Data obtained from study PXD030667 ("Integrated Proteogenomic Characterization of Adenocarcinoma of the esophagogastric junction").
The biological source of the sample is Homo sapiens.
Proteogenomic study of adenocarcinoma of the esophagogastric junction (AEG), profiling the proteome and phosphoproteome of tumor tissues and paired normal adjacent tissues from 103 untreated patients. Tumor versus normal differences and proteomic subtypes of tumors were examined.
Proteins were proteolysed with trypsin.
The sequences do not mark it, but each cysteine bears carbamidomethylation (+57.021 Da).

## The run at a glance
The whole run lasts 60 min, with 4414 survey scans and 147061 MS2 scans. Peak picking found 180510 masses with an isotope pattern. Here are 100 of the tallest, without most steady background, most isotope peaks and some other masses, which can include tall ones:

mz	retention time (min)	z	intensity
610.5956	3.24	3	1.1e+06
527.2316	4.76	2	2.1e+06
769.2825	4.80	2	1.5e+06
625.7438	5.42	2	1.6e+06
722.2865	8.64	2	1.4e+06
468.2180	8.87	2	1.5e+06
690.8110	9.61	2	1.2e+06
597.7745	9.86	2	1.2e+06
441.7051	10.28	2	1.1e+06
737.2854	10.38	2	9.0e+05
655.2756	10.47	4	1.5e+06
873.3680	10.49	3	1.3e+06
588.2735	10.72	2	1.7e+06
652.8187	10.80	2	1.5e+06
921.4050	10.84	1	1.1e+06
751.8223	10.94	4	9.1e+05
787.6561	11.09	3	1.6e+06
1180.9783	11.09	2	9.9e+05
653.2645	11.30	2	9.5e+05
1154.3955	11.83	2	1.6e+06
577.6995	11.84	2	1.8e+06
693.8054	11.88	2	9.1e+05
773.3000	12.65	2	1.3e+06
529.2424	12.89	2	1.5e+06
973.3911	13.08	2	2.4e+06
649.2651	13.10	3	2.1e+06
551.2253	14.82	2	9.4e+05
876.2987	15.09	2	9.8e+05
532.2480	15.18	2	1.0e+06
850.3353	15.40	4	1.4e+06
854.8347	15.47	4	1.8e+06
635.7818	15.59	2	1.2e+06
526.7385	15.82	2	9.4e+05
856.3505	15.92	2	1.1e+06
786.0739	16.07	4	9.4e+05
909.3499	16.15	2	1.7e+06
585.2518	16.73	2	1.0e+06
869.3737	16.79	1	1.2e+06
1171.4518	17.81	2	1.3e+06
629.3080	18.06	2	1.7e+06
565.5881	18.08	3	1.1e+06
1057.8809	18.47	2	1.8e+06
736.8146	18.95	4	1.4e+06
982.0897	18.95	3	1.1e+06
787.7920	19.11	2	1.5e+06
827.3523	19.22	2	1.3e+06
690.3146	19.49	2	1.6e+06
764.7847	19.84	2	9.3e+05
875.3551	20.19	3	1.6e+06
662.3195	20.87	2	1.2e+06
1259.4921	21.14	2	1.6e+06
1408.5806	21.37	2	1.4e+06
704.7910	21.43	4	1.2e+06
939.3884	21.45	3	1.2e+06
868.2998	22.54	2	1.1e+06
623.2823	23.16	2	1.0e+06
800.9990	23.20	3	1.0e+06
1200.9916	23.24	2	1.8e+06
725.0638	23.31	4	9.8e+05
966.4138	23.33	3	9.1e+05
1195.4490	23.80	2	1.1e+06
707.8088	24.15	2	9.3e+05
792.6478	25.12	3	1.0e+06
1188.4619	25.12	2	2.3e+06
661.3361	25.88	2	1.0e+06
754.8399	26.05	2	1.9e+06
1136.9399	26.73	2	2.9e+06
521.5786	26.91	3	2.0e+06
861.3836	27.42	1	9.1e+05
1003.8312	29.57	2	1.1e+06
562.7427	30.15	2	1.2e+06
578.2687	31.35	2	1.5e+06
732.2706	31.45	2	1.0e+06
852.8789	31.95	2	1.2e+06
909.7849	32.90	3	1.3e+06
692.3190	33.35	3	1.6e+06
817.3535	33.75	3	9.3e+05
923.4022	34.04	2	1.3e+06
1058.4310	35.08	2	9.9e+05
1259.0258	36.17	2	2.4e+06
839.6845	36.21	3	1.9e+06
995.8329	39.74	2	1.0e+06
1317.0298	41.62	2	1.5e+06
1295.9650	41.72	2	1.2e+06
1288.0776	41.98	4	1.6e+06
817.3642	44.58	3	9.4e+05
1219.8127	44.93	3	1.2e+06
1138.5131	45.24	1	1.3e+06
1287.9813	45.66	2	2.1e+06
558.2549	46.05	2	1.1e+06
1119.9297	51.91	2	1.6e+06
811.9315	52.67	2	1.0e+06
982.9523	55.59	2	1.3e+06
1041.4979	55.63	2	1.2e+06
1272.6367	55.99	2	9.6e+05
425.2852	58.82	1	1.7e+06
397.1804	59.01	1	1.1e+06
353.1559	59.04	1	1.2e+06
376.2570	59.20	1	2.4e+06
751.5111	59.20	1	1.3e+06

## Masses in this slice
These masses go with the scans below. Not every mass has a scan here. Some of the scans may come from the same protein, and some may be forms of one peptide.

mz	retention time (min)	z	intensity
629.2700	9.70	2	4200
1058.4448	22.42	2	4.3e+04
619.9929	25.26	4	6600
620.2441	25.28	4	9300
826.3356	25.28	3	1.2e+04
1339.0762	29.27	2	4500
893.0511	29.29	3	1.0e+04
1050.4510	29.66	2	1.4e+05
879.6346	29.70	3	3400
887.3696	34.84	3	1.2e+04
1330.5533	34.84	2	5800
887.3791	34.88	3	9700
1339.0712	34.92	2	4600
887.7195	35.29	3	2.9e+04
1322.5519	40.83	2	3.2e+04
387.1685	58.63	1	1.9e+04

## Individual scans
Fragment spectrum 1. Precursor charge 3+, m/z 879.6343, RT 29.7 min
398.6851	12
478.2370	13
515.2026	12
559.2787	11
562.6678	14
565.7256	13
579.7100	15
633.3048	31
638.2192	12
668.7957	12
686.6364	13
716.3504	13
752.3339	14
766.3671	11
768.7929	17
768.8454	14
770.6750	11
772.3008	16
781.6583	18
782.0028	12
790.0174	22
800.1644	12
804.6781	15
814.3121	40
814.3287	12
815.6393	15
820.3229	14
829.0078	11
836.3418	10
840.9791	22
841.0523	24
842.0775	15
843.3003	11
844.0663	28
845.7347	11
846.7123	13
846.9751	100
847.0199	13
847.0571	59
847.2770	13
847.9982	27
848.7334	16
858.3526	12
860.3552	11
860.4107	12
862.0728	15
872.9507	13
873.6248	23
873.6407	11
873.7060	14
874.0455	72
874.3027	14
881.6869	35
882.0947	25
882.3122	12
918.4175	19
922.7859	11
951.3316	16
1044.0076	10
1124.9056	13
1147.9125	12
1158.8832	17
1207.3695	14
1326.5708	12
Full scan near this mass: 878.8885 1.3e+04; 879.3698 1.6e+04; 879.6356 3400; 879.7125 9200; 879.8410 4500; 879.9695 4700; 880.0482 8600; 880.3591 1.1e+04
Proposed peptide: KPHDCESS[Phospho]T[Phospho]VS[Phospho]EEDYFSSHR [0.15]; else KPHDCES[Phospho]S[Phospho]TVS[Phospho]EEDYFSSHR [0.10]; else KPHDCESS[Phospho]TVS[Phospho]EEDY[Phospho]FSSHR [0.05]
The peaks do not settle the modification site.
Protein: Protein FAM83D (FAM83D, Q9H4H8), if the peptide is right
Fragment matches, assuming the first:
846.9751  precursor-98^3+
633.3048  y5
951.3316  y15-98^2+
478.2370  b4
398.6851  y6^2+
843.3003  y13-98^2+
873.6407  precursor-18^3+
836.3418  b7-18

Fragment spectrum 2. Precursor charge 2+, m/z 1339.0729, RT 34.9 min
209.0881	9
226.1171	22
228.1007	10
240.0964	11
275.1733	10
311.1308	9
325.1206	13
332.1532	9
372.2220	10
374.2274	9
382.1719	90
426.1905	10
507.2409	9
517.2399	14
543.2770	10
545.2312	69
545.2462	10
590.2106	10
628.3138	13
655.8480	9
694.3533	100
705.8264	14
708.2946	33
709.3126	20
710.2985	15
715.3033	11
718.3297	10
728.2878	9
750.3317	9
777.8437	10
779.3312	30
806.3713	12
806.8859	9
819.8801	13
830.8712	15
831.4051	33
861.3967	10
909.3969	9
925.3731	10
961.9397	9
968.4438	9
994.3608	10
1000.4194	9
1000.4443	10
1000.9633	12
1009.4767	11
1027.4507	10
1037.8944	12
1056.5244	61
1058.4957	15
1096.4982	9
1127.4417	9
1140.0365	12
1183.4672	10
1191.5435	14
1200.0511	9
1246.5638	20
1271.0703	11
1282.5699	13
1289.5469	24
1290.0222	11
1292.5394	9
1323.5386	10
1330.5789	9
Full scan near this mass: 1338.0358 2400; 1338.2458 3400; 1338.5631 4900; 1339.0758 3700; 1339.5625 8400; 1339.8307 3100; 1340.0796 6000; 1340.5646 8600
Proposed peptide: QQAAYYAQTS[Phospho]PQGM[Oxidation]PQHPPAPQGQ [0.80]; else QQAAYYAQT[Phospho]SPQGM[Oxidation]PQHPPAPQGQ [0.10]
The peaks do not settle the modification site.
Protein: Far upstream element-binding protein 1 (FUBP1, Q96AE4)
Fragment matches, assuming the first:
694.3533  y7
382.1719  b4-17
545.2312  b5-17
1056.5244  y10
831.4051  y8
708.2946  b6-17
779.3312  b7-17
226.1171  internal PQ
1191.5435  b11-98
240.0964  b2-17
1009.4767  y19-98^2+
332.1532  y3
1330.5789  precursor-17^2+
311.1308  b3-17

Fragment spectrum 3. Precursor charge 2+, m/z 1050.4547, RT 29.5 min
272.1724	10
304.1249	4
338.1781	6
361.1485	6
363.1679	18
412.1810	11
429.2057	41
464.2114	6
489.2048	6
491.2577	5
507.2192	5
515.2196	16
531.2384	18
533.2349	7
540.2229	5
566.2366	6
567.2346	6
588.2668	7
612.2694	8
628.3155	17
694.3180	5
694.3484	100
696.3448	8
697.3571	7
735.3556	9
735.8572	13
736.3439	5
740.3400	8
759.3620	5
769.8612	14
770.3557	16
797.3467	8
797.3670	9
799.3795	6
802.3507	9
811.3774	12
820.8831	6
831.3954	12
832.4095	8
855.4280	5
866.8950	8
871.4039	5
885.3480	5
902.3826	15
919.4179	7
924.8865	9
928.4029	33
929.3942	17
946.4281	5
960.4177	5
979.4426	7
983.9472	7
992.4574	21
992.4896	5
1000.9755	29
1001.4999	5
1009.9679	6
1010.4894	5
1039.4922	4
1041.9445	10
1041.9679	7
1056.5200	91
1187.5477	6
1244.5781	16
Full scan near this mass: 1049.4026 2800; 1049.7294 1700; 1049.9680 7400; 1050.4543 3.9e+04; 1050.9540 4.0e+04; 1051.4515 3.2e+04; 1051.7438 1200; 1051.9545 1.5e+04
Proposed peptide: YAQTS[Phospho]PQGMPQHPPAPQGQ [0.99]
Protein: Far upstream element-binding protein 1 (FUBP1, Q96AE4)
Fragment matches:
694.3484  y7
1056.5200  y10
429.2057  y4
363.1679  b3
628.3155  internal PQHPPA
1244.5781  y12
769.8612  y15-98^2+
735.8572  y14^2+ 13C
831.3954  y8
412.1810  y4-17
1041.9445  precursor-17^2+
924.8865  y17-17^2+
735.3556  y14^2+
533.2349  b5-98
1187.5477  y11
464.2114  b4
960.4177  y18-17^2+
491.2577  internal PPAPQ
1039.4922  y10-17

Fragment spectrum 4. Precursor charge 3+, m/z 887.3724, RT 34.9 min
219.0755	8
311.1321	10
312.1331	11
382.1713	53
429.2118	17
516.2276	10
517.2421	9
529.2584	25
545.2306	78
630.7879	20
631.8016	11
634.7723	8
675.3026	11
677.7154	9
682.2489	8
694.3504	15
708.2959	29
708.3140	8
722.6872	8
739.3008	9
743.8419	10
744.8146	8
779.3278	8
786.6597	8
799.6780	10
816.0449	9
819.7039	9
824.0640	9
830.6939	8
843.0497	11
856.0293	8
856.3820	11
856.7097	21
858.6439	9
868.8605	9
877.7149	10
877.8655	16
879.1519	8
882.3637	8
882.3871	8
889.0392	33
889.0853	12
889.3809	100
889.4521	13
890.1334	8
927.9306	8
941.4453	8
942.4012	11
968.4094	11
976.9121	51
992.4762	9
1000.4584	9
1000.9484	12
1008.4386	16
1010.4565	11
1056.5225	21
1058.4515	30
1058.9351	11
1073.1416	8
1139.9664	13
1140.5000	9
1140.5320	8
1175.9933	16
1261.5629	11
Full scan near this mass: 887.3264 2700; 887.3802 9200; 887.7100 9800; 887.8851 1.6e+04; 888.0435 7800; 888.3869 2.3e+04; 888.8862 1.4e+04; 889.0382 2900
Relative to scan 3, the neutral mass is about 560.20 Da heavier. Recurring here: scan 3's y4, y7 and y10.
Proposed peptide: [Gln->pyro-Glu]-QQAAYYAQTS[Phospho]PQGM[Oxidation]PQHPPAPQGQ [0.90]
Protein: Far upstream element-binding protein 1 (FUBP1, Q96AE4)
Fragment matches:
889.3809  b8-18
545.2306  b5
382.1713  b4
976.9121  y18^2+
1058.4515  y19^2+
708.2959  b6
1056.5225  y10
630.7879  y12^2+
429.2118  y4
1008.4386  b9
694.3504  y7
1139.9664  y20^2+
968.4094  y18-17^2+
311.1321  b3
868.8605  y16-17^2+
517.2421  a5
927.9306  y18-98^2+
779.3278  b7

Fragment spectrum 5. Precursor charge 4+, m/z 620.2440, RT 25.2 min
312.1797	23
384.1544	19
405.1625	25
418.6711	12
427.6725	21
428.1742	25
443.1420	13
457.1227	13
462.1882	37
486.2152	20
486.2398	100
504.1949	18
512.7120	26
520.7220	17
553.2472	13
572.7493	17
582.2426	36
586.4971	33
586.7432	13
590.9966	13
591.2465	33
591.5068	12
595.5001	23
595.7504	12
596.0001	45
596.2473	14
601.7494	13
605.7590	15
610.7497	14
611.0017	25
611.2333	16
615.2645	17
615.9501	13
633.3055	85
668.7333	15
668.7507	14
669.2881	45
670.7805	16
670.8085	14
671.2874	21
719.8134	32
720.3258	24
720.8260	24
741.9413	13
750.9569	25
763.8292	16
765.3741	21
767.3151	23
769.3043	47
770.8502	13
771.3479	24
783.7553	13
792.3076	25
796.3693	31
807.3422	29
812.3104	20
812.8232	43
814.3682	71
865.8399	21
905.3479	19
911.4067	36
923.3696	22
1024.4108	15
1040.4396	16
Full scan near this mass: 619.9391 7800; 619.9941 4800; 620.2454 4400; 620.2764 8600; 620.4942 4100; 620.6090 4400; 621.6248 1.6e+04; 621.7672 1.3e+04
Proposed peptide: KPHDCESSTVS[Phospho]EEDYFSSHR at M+1 [0.85]; else KPHDCES[Phospho]STVSEEDYFSSHR at M+1 [0.05]
The peaks do not settle the modification site.
Protein: Protein FAM83D (FAM83D, Q9H4H8)
Fragment matches, assuming the first:
486.2398  y4
633.3055  y5
669.2881  y11-98^2+
462.1882  b8-18^2+
911.4067  y7
719.8134  y12-98^2+
796.3693  y6
512.7120  b9-18^2+
405.1625  internal ESST
792.3076  b14-98^2+
428.1742  b7^2+ 13C
767.3151  b6
312.1797  y2
595.5001  precursor-98^4+
923.3696  b8-18
427.6725  b7^2+
812.3104  y13^2+
384.1544  b6^2+
520.7220  y8^2+
1040.4396  y8
605.7590  b11-98^2+
1024.4108  b9-18
668.7507  y10^2+
418.6711  b7-18^2+
595.7504  precursor-98^4+ 13C

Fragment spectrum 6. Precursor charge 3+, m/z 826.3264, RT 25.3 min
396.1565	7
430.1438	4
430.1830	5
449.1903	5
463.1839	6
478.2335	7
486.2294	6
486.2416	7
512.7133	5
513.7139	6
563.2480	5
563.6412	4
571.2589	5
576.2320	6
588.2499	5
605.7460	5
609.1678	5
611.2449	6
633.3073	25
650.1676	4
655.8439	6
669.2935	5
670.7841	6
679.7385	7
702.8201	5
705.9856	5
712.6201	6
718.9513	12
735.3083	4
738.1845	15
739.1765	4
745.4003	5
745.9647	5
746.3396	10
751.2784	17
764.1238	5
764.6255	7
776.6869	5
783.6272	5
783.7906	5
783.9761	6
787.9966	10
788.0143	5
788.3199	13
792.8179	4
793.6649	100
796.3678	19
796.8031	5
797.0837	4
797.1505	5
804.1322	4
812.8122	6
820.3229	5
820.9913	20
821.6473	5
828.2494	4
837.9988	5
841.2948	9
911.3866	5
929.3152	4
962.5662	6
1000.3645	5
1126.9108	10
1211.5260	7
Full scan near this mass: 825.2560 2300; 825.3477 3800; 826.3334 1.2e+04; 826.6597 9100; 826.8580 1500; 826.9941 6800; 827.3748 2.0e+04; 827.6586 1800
Proposed peptide: KPHDCESSTVS[Phospho]EEDYFSSHR [0.35]; else KPHDCESS[Phospho]TVSEEDYFSSHR [0.25]; else KPHDCES[Phospho]STVSEEDYFSSHR [0.20]; else KPHDCESST[Phospho]VSEEDYFSSHR [0.15]
The peaks do not settle the modification site.
Protein: Protein FAM83D (FAM83D, Q9H4H8)
Fragment matches, assuming the first:
793.6649  precursor-98^3+
633.3073  y5
796.3678  y6
751.2784  y18^3+
841.2948  b14^2+
478.2335  b4
486.2416  y4
576.2320  y9-18^2+
1000.3645  y16^2+
783.7906  b13^2+
512.7133  b9-18^2+
605.7460  b11-98^2+
571.2589  b10^2+
783.6272  y19^3+
911.3866  y7
820.3229  precursor-18^3+
669.2935  y11-98^2+

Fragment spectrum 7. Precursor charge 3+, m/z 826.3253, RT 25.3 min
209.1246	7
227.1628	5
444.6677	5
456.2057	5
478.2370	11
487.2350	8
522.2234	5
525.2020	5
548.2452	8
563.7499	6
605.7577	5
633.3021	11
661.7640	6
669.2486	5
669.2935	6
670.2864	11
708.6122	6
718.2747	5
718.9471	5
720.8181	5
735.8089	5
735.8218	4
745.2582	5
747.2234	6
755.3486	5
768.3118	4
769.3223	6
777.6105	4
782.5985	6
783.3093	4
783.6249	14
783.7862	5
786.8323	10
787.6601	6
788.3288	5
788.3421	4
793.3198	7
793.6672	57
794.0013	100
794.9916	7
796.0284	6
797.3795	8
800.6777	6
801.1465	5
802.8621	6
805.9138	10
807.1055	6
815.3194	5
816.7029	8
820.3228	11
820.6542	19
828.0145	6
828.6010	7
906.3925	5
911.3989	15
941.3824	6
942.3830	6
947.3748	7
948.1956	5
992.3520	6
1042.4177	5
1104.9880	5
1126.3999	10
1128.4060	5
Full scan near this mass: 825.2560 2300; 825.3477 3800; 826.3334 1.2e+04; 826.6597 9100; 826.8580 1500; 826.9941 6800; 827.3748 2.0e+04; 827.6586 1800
Proposed peptide: KPHDCESSTVS[Phospho]EEDYFSSHR [0.85]
Protein: Protein FAM83D (FAM83D, Q9H4H8)
Fragment matches:
794.0013  precursor-98^3+ 13C
793.6672  precursor-98^3+
820.6542  precursor-17^3+
911.3989  y7
783.6249  y19^3+
820.3228  precursor-18^3+
478.2370  b4
633.3021  y5
670.2864  b12-98^2+
1126.3999  y18^2+
947.3748  b16-98^2+
209.1246  b2-17
669.2935  y11-98^2+
942.3830  b8 13C
941.3824  b8
605.7577  b11-98^2+
1042.4177  b9
456.2057  y7^2+
718.2747  y11^2+
783.7862  b13^2+

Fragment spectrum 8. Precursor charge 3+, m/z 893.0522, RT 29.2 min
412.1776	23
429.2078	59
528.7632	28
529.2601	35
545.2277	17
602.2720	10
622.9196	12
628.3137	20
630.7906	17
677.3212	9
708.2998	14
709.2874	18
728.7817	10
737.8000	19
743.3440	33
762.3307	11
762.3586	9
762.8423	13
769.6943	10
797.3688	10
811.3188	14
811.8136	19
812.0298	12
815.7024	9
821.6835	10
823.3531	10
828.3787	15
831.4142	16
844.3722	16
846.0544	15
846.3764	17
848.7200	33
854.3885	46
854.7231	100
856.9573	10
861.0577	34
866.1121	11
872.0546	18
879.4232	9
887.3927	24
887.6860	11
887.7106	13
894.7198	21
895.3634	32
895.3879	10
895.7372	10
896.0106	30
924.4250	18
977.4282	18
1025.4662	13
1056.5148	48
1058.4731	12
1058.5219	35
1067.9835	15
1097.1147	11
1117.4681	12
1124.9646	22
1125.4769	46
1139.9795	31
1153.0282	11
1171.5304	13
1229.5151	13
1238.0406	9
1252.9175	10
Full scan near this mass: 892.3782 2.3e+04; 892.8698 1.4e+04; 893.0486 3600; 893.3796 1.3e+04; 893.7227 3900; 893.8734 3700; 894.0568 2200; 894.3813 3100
Against scan 4, the neutral mass is about 17.04 Da heavier. The peaks in common include scan 4's y4, y10, y12^2+ and y20^2+. Moved by the same mass: that scan's b9 to 1025.4662.
Proposed peptide: QQAAYYAQTS[Phospho]PQGM[Oxidation]PQHPPAPQGQ [0.90]
Protein: Far upstream element-binding protein 1 (FUBP1, Q96AE4)
Fragment matches:
429.2078  y4
1056.5148  y10
529.2601  y10^2+ 13C
743.3440  y14^2+
1139.9795  y20^2+
528.7632  y10^2+
887.3927  precursor-17^3+
412.1776  y4-17
1124.9646  b20^2+
628.3137  internal PQHPPA
924.4250  b8
545.2277  b5-17
630.7906  y12^2+
831.4142  y8
828.3787  y16-98^2+
708.2998  b6-17
1025.4662  b9
602.2720  y11^2+
677.3212  y7-17

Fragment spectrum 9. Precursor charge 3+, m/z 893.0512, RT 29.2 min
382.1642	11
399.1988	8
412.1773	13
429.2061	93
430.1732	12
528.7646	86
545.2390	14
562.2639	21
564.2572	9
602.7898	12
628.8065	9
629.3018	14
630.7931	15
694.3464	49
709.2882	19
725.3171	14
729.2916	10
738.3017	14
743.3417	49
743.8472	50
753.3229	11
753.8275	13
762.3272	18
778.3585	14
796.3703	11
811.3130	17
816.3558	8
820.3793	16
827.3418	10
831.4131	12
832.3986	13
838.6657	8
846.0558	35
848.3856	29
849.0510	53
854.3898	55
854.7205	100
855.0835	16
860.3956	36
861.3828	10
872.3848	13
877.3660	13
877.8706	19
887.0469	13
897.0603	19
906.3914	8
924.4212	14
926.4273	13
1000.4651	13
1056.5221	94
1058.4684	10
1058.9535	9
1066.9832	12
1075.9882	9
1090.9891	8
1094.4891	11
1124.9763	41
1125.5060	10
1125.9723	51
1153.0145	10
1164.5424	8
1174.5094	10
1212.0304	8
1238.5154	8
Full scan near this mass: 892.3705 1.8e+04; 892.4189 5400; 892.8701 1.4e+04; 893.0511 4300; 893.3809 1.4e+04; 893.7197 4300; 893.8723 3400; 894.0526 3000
The same precursor as scan 8 and at about the same time. Shared peaks include that scan's b8, b20^2+, y4, y8, y10, y10^2+, y12^2+ and y14^2+.
Proposed peptide: QQAAYYAQTS[Phospho]PQGM[Oxidation]PQHPPAPQGQ [0.75]; else QQAAYYAQT[Phospho]SPQGM[Oxidation]PQHPPAPQGQ [0.15]
The peaks do not settle the modification site.
Protein: Far upstream element-binding protein 1 (FUBP1, Q96AE4)
Fragment matches, assuming the first:
1056.5221  y10
429.2061  y4
528.7646  y10^2+
743.8472  y14^2+ 13C
694.3464  y7
743.3417  y14^2+
1124.9763  b20^2+
860.3956  precursor-98^3+
562.2639  b5
877.8706  y16^2+ 13C
630.7931  y12^2+
545.2390  b5-17
725.3171  b6
924.4212  b8
778.3585  b7-18
887.0469  precursor-18^3+
412.1773  y4-17
877.3660  y16^2+
831.4131  y8
430.1732  internal PQGM[Oxidation]
1094.4891  b10-98
796.3703  b7
1058.4684  y19^2+
1075.9882  b20-98^2+
1090.9891  y20-98^2+
399.1988  b4

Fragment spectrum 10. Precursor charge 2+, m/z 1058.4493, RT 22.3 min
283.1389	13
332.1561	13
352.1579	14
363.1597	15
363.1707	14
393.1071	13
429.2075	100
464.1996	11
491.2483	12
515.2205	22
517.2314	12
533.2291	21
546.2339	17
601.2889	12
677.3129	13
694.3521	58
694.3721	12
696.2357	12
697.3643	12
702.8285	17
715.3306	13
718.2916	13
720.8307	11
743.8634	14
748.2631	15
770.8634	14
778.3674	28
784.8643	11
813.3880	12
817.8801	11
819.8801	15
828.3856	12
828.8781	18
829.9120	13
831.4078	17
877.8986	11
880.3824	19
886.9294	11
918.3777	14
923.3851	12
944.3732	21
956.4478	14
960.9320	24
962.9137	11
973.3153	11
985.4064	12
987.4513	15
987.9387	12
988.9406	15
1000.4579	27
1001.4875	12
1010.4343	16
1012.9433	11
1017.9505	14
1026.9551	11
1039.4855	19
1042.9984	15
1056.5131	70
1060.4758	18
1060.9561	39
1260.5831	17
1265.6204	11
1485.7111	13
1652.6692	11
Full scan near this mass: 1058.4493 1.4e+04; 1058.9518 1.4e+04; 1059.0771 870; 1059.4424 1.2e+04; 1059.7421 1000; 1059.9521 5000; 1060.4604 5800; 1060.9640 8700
Compared with scan 3, this peptide measures about 15.99 Da heavier. Shared peaks include that scan's b3, y4, y7, y8 and y10. Moved by the same mass: that scan's y12 to 1260.5831.
Proposed peptide: YAQTS[Phospho]PQGM[Oxidation]PQHPPAPQGQ [0.95]
Protein: Far upstream element-binding protein 1 (FUBP1, Q96AE4)
Fragment matches:
429.2075  y4
1056.5131  y10
694.3521  y7
533.2291  b5-98
1039.4855  y10-17
1260.5831  y12
831.4078  y8
363.1707  b3
332.1561  y3
1485.7111  y14
283.1389  internal PQG
677.3129  y7-17
828.3856  y16-98^2+
985.4064  b18^2+
1652.6692  y15

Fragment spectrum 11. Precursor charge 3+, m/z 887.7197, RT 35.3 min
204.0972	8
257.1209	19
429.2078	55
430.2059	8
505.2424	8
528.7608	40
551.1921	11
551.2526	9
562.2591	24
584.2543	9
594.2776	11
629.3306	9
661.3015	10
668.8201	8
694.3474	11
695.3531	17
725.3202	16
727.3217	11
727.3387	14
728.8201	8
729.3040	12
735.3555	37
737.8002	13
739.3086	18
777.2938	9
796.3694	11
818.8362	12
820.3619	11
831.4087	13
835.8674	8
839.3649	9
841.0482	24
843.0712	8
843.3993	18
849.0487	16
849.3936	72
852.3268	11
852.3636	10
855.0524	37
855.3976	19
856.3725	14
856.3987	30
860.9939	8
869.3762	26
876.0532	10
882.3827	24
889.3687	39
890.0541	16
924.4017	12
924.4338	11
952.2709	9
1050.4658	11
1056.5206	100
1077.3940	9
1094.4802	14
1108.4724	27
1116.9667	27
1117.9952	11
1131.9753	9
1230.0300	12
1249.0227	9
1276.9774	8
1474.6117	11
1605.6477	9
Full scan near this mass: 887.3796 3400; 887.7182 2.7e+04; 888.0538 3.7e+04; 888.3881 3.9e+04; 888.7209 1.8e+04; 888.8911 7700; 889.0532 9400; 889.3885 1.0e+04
Against scan 8, the neutral mass is about 16.00 Da lighter. The peaks in common include that scan's b8, y4, y8, y10 and y10^2+. Moved by the same mass, divided by the ion's charge: scan 8's b20^2+ to 1116.9667, y11^2+ to 594.2776, y14^2+ to 735.3555, y20^2+ to 1131.9753.
Proposed peptide: QQAAYYAQTS[Phospho]PQGMPQHPPAPQGQ [0.85]; else QQAAYYAQT[Phospho]SPQGMPQHPPAPQGQ [0.10]
The peaks do not settle the modification site.
Protein: Far upstream element-binding protein 1 (FUBP1, Q96AE4)
Fragment matches, assuming the first:
1056.5206  y10
429.2078  y4
528.7608  y10^2+
735.3555  y14^2+
855.0524  precursor-98^3+
1108.4724  b20-17^2+
1116.9667  b20^2+
869.3762  y16^2+
562.2591  b5
257.1209  b2
725.3202  b6
1094.4802  b10-98
831.4087  y8
818.8362  y15^2+
924.4017  y17-18^2+
924.4338  b8
594.2776  y11^2+
1050.4658  y19^2+
796.3694  b7
694.3474  y7
1474.6117  b13
1605.6477  b14
1249.0227  b23-18^2+
1131.9753  y20^2+
204.0972  y2

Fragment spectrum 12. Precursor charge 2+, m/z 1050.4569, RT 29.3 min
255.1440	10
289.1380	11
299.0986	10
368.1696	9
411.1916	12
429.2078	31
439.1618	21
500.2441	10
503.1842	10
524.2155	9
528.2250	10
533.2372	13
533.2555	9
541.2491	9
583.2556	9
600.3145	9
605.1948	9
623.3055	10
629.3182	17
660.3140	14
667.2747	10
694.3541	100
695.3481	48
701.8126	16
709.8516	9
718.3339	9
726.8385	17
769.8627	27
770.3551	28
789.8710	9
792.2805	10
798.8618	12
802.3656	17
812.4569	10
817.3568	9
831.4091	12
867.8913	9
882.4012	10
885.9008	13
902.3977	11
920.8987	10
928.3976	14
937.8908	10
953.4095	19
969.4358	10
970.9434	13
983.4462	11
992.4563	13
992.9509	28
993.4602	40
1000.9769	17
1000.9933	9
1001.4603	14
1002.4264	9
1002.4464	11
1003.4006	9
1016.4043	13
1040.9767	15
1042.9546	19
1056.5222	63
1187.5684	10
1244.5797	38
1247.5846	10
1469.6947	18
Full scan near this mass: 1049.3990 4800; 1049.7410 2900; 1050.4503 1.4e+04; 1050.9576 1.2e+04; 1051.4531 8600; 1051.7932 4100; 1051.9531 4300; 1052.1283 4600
Same precursor as scan 3 and at about the same time. The peaks in common include scan 3's y4, y7, y8, y10, y11 and y12.
Proposed peptide: YAQTS[Phospho]PQGMPQHPPAPQGQ [0.70]
Protein: Far upstream element-binding protein 1 (FUBP1, Q96AE4), if the peptide is right
Fragment matches:
694.3541  y7
1056.5222  y10
1244.5797  y12
429.2078  y4
769.8627  y15-98^2+
1469.6947  y14
726.8385  y14-17^2+
1001.4603  precursor-98^2+
533.2372  b5-98
831.4091  y8
500.2441  y5
1187.5684  y11

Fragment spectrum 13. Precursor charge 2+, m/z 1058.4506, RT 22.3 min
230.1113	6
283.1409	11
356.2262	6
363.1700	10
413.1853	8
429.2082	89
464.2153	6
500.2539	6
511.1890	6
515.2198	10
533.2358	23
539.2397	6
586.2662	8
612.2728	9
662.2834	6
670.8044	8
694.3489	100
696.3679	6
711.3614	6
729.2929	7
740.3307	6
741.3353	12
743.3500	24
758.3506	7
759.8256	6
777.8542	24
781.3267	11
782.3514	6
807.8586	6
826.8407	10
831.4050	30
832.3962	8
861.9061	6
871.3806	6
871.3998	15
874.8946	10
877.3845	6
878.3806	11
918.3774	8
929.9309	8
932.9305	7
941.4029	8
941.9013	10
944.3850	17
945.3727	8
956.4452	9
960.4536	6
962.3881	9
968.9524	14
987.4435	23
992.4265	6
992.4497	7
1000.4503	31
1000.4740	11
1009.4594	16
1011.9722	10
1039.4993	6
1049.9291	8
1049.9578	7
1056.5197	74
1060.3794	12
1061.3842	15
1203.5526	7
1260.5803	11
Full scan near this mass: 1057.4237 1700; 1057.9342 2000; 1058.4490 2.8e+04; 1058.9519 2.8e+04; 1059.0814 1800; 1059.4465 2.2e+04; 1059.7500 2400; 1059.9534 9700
The same precursor as scan 10 and at about the same time. Recurring here: scan 10's b3, y4, y7, y8, y10 and y12.
Proposed peptide: YAQTS[Phospho]PQGM[Oxidation]PQHPPAPQGQ [0.99]
Protein: Far upstream element-binding protein 1 (FUBP1, Q96AE4)
Fragment matches:
694.3489  y7
429.2082  y4
1056.5197  y10
831.4050  y8
743.3500  y14^2+
777.8542  y15-98^2+
533.2358  b5-98
1009.4594  precursor-98^2+
1061.3842  b9 13C
1060.3794  b9
1260.5803  y12
283.1409  internal PQG
941.9013  y17^2+ 13C
363.1700  b3
826.8407  y15^2+
962.3881  b9-98
941.4029  y17^2+
1049.9291  precursor-17^2+
758.3506  b7-98
1203.5526  y11
464.2153  b4
877.3845  y16^2+
500.2539  y5
230.1113  internal QT
1039.4993  y10-17

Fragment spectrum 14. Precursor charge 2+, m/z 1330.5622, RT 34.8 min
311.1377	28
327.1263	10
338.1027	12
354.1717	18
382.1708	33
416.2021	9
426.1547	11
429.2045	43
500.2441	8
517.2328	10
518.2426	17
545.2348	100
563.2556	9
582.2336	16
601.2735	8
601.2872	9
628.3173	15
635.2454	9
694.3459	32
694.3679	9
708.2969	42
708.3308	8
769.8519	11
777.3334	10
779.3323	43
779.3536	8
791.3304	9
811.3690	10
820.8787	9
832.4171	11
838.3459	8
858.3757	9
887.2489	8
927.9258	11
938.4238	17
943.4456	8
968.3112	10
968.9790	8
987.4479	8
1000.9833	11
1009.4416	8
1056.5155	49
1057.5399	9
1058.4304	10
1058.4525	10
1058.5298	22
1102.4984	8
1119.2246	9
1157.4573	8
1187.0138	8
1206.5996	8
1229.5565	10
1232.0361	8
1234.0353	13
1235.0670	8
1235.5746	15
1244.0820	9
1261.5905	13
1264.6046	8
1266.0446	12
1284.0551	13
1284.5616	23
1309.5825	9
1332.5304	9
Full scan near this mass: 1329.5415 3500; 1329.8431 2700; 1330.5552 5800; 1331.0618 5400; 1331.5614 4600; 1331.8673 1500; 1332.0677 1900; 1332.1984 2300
The same neutral mass as scan 4, in a different charge state and at about the same time. The peaks in common include scan 4's b4, b5, b6, b7, y4, y7, y10 and y19^2+.
Proposed peptide: [Gln->pyro-Glu]-QQAAYYAQTS[Phospho]PQGM[Oxidation]PQHPPAPQGQ [0.80]; else [Gln->pyro-Glu]-QQAAYYAQT[Phospho]SPQGM[Oxidation]PQHPPAPQGQ [0.10]
The peaks do not settle the modification site.
Protein: Far upstream element-binding protein 1 (FUBP1, Q96AE4)
Fragment matches, assuming the first:
545.2348  b5
1056.5155  y10
429.2045  y4
779.3323  b7
708.2969  b6
382.1708  b4
694.3459  y7
311.1377  b3
628.3173  internal PQHPPA
1266.0446  y23-18^2+
927.9258  y18-98^2+
1058.4525  y19^2+
500.2441  y5

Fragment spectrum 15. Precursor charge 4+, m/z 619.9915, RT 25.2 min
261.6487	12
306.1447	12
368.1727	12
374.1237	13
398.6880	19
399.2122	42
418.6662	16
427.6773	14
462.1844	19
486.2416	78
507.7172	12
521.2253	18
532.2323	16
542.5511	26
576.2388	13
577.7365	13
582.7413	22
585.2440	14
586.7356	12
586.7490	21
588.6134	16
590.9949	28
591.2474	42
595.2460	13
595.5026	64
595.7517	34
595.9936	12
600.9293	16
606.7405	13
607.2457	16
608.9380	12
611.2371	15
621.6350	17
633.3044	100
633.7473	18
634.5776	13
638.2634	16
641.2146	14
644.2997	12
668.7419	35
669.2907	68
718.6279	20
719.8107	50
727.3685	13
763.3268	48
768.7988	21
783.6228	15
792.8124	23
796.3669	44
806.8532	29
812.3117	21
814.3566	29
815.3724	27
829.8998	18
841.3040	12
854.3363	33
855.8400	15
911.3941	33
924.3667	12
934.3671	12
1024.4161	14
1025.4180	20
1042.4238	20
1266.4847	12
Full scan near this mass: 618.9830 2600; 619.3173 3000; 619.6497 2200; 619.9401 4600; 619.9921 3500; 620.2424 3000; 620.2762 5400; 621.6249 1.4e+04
The same neutral mass as scan 7, in a different charge state and at about the same time. The peaks in common include that scan's b9, y5, y7 and y19^3+.
Proposed peptide: KPHDCESSTVS[Phospho]EEDYFSSHR [0.99]
Protein: Protein FAM83D (FAM83D, Q9H4H8)
Fragment matches:
633.3044  y5
486.2416  y4
669.2907  y11-98^2+
595.5026  precursor-98^4+
719.8107  y12-98^2+
763.3268  y13-98^2+
796.3669  y6
399.2122  y3
668.7419  y10^2+
595.7517  precursor-98^4+ 13C
854.3363  b7
911.3941  y7
806.8532  y14-98^2+
812.3117  y13^2+
768.7988  y12^2+
1042.4238  b9
398.6880  y6^2+
462.1844  b8-18^2+
418.6662  b7-18^2+
638.2634  b5
783.6228  y19^3+
855.8400  y14^2+
427.6773  b7^2+
1024.4161  b9-18
585.2440  y9^2+
576.2388  y9-18^2+
841.3040  b14^2+
924.3667  b8-17

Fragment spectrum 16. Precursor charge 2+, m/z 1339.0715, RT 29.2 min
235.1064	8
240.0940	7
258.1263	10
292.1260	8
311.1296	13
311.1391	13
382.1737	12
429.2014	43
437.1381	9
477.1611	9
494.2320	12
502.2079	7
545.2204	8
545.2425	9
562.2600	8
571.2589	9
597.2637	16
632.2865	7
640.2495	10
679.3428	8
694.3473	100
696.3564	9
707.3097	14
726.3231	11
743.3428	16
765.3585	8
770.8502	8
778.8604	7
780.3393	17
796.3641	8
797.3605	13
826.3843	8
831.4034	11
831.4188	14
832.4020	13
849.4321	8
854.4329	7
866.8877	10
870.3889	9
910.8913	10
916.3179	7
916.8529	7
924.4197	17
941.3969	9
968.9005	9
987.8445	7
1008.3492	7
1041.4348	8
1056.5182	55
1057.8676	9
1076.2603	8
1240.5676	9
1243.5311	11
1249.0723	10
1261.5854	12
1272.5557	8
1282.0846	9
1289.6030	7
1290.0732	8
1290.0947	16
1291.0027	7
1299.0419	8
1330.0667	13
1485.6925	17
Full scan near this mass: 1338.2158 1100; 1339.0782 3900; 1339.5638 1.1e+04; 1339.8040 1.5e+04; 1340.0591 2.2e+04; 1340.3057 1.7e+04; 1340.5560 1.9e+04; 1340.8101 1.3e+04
The same neutral mass as scan 8, in a different charge state and at about the same time. Recurring here: scan 8's b8, y4, y8, y10 and y14^2+.
Proposed peptide: QQAAYYAQTS[Phospho]PQGM[Oxidation]PQHPPAPQGQ [0.70]; else QQAAYYAQT[Phospho]SPQGM[Oxidation]PQHPPAPQGQ [0.20]
The peaks do not settle the modification site.
Protein: Far upstream element-binding protein 1 (FUBP1, Q96AE4)
Fragment matches, assuming the first:
694.3473  y7
1056.5182  y10
429.2014  y4
1485.6925  y14
924.4197  b8
743.3428  y14^2+
1290.0947  precursor-98^2+
707.3097  b6-18
1330.0667  precursor-18^2+
311.1391  b3-17
382.1737  b4-17
1243.5311  y12-17
831.4034  y8
941.3969  y17^2+
545.2425  b5-17
562.2600  b5
796.3641  b7
235.1064  internal AY
240.0940  b2-17

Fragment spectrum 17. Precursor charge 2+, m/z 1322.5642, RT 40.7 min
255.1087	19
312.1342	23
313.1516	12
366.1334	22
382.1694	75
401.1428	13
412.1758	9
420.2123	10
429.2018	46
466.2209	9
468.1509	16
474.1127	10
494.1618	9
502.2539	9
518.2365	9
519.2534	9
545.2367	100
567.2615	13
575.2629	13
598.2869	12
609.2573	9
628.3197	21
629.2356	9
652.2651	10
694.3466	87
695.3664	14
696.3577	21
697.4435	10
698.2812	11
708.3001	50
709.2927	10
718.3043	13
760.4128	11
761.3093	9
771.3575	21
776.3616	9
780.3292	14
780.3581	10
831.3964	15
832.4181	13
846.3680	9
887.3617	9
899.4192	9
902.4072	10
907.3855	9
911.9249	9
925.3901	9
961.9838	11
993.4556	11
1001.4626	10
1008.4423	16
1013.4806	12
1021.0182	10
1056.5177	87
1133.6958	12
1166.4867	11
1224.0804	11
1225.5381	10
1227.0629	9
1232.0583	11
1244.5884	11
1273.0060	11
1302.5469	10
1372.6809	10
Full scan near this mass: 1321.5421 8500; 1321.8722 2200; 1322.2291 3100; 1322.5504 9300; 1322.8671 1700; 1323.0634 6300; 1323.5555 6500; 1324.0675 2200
Against scan 4, this peptide measures about 15.98 Da lighter. The peaks in common include scan 4's b4, b5, b6, b9, y4, y7 and y10.
Proposed peptide: [Gln->pyro-Glu]-QQAAYYAQTS[Phospho]PQGMPQHPPAPQGQ [0.90]
Protein: Far upstream element-binding protein 1 (FUBP1, Q96AE4)
Fragment matches:
545.2367  b5
1056.5177  y10
694.3466  y7
382.1694  b4
708.3001  b6
429.2018  y4
628.3197  internal PQHPPA
1008.4423  b9
831.3964  y8
1244.5884  y12
1001.4626  y19-98^2+
1302.5469  b12-98
494.1618  internal QTS[Phospho]P
761.3093  b7-18
412.1758  y4-17
907.3855  b8

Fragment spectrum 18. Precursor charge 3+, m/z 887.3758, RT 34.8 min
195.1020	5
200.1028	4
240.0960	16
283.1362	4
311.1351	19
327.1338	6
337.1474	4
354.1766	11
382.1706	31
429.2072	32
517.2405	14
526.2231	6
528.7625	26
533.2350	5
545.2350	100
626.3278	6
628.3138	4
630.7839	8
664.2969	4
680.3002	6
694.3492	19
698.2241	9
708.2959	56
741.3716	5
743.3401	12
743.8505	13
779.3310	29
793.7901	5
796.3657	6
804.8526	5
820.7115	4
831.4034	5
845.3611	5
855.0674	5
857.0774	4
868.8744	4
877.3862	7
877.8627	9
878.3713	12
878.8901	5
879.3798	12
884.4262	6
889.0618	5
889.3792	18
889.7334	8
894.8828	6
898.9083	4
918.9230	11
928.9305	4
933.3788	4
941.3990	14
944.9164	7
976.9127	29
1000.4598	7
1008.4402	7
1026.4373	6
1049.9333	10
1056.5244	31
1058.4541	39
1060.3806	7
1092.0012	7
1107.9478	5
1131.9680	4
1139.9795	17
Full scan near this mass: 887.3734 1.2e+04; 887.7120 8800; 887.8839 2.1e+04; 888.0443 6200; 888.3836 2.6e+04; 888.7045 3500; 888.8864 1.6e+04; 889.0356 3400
The same precursor as scan 4 and at about the same time. Shared peaks include that scan's b9, y4, y7, y10, y12^2+, y18^2+, y19^2+ and y20^2+.
Proposed peptide: [Gln->pyro-Glu]-QQAAYYAQTS[Phospho]PQGM[Oxidation]PQHPPAPQGQ [0.98]
Protein: Far upstream element-binding protein 1 (FUBP1, Q96AE4)
Fragment matches:
545.2350  b5
708.2959  b6
1058.4541  y19^2+
429.2072  y4
382.1706  b4
1056.5244  y10
976.9127  y18^2+
779.3310  b7
528.7625  y10^2+
311.1351  b3
694.3492  y7
889.3792  b8-18
1139.9795  y20^2+
240.0960  b2
517.2405  a5
941.3990  y17^2+
743.3401  y14^2+
354.1766  a4
1049.9333  y19-17^2+
630.7839  y12^2+
877.3862  y16^2+
944.9164  y18-64^2+
1008.4402  b9
680.3002  a6
327.1338  internal YY
831.4034  y8
1107.9478  b20-17^2+
200.1028  internal QA
628.3138  internal PQHPPA
283.1362  a3

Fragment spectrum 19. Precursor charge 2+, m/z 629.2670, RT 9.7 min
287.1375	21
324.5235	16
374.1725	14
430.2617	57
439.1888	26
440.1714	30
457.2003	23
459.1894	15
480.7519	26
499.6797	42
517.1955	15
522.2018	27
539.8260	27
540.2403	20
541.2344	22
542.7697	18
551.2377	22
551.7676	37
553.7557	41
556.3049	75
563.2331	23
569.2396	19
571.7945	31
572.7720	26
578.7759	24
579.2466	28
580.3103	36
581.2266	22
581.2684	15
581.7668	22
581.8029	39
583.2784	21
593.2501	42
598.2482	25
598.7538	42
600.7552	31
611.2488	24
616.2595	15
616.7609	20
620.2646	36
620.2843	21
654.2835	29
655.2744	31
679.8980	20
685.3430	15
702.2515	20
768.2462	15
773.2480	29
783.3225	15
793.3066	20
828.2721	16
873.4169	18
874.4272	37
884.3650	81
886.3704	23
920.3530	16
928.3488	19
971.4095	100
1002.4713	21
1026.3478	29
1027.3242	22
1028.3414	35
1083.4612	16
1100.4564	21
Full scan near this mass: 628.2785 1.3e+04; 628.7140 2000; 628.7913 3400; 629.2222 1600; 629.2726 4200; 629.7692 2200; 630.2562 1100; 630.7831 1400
Proposed peptide: GTQSTEGS[Phospho]PVSK [0.99]
Protein: Protein FAM83D (FAM83D, Q9H4H8)
Fragment matches:
971.4095  y9
884.3650  y8
556.3049  y6-98
430.2617  y4
551.7676  y11-98^2+
620.2646  precursor-18^2+
600.7552  y11^2+
654.2835  y6
579.2466  y5-18
457.2003  b5-18
541.2344  y10-18^2+
287.1375  b3
873.4169  y9-98
828.2721  b8
783.3225  y7
685.3430  y7-98
374.1725  b4

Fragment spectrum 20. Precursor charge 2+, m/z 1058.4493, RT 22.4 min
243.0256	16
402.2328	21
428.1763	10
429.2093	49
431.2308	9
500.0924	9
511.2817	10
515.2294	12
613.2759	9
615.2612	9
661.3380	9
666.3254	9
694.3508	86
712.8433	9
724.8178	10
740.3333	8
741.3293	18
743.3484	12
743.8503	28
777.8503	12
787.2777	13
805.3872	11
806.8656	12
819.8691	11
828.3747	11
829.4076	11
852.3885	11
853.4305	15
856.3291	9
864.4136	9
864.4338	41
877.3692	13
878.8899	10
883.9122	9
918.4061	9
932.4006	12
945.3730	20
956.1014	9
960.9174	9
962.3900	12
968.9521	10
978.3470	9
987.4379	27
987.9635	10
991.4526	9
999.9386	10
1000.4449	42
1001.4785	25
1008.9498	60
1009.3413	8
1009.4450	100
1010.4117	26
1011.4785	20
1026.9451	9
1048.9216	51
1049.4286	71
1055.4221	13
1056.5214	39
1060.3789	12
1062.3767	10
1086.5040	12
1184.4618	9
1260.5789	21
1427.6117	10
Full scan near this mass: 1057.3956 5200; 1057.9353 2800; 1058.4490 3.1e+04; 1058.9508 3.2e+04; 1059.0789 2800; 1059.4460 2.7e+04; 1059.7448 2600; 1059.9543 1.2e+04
Proposed peptide: not identified

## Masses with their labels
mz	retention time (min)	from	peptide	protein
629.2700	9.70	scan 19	GTQSTEGS[Phospho]PVSK	FAM83D
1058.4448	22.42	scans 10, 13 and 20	YAQTS[Phospho]PQGM[Oxidation]PQHPPAPQGQ	FUBP1
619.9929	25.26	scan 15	KPHDCESSTVS[Phospho]EEDYFSSHR	FAM83D
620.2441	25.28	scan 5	KPHDCESSTVS[Phospho]EEDYFSSHR at M+1 (site uncertain)	FAM83D
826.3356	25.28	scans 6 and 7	KPHDCESSTVS[Phospho]EEDYFSSHR	FAM83D
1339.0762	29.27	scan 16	QQAAYYAQTS[Phospho]PQGM[Oxidation]PQHPPAPQGQ (site uncertain)	FUBP1
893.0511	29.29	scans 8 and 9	QQAAYYAQTS[Phospho]PQGM[Oxidation]PQHPPAPQGQ	FUBP1
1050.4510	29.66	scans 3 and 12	YAQTS[Phospho]PQGMPQHPPAPQGQ	FUBP1
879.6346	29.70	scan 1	KPHDCESS[Phospho]T[Phospho]VS[Phospho]EEDYFSSHR (only a guess)	FAM83D, if the peptide is right
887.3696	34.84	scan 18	[Gln->pyro-Glu]-QQAAYYAQTS[Phospho]PQGM[Oxidation]PQHPPAPQGQ	FUBP1
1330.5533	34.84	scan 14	[Gln->pyro-Glu]-QQAAYYAQTS[Phospho]PQGM[Oxidation]PQHPPAPQGQ (site uncertain)	FUBP1
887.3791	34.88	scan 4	[Gln->pyro-Glu]-QQAAYYAQTS[Phospho]PQGM[Oxidation]PQHPPAPQGQ	FUBP1
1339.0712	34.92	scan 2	QQAAYYAQTS[Phospho]PQGM[Oxidation]PQHPPAPQGQ (site uncertain)	FUBP1
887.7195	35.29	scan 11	QQAAYYAQTS[Phospho]PQGMPQHPPAPQGQ (site uncertain)	FUBP1
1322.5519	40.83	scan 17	[Gln->pyro-Glu]-QQAAYYAQTS[Phospho]PQGMPQHPPAPQGQ	FUBP1
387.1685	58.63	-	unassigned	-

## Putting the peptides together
- Scans 2, 3, 4, 8, 9, 10, 11, 13, 14, 16, 17 and 18: 2 peptides of Far upstream element-binding protein 1 (FUBP1, Q96AE4). These scans cover residues 621-644 of its 644 residues. Scan 12 may belong here too.
- Scans 5, 6, 7, 15 and 19: 2 peptides of Protein FAM83D (FAM83D, Q9H4H8). These scans cover residues 359-378 and 455-466 of its 585 residues. Scan 1 may belong here too.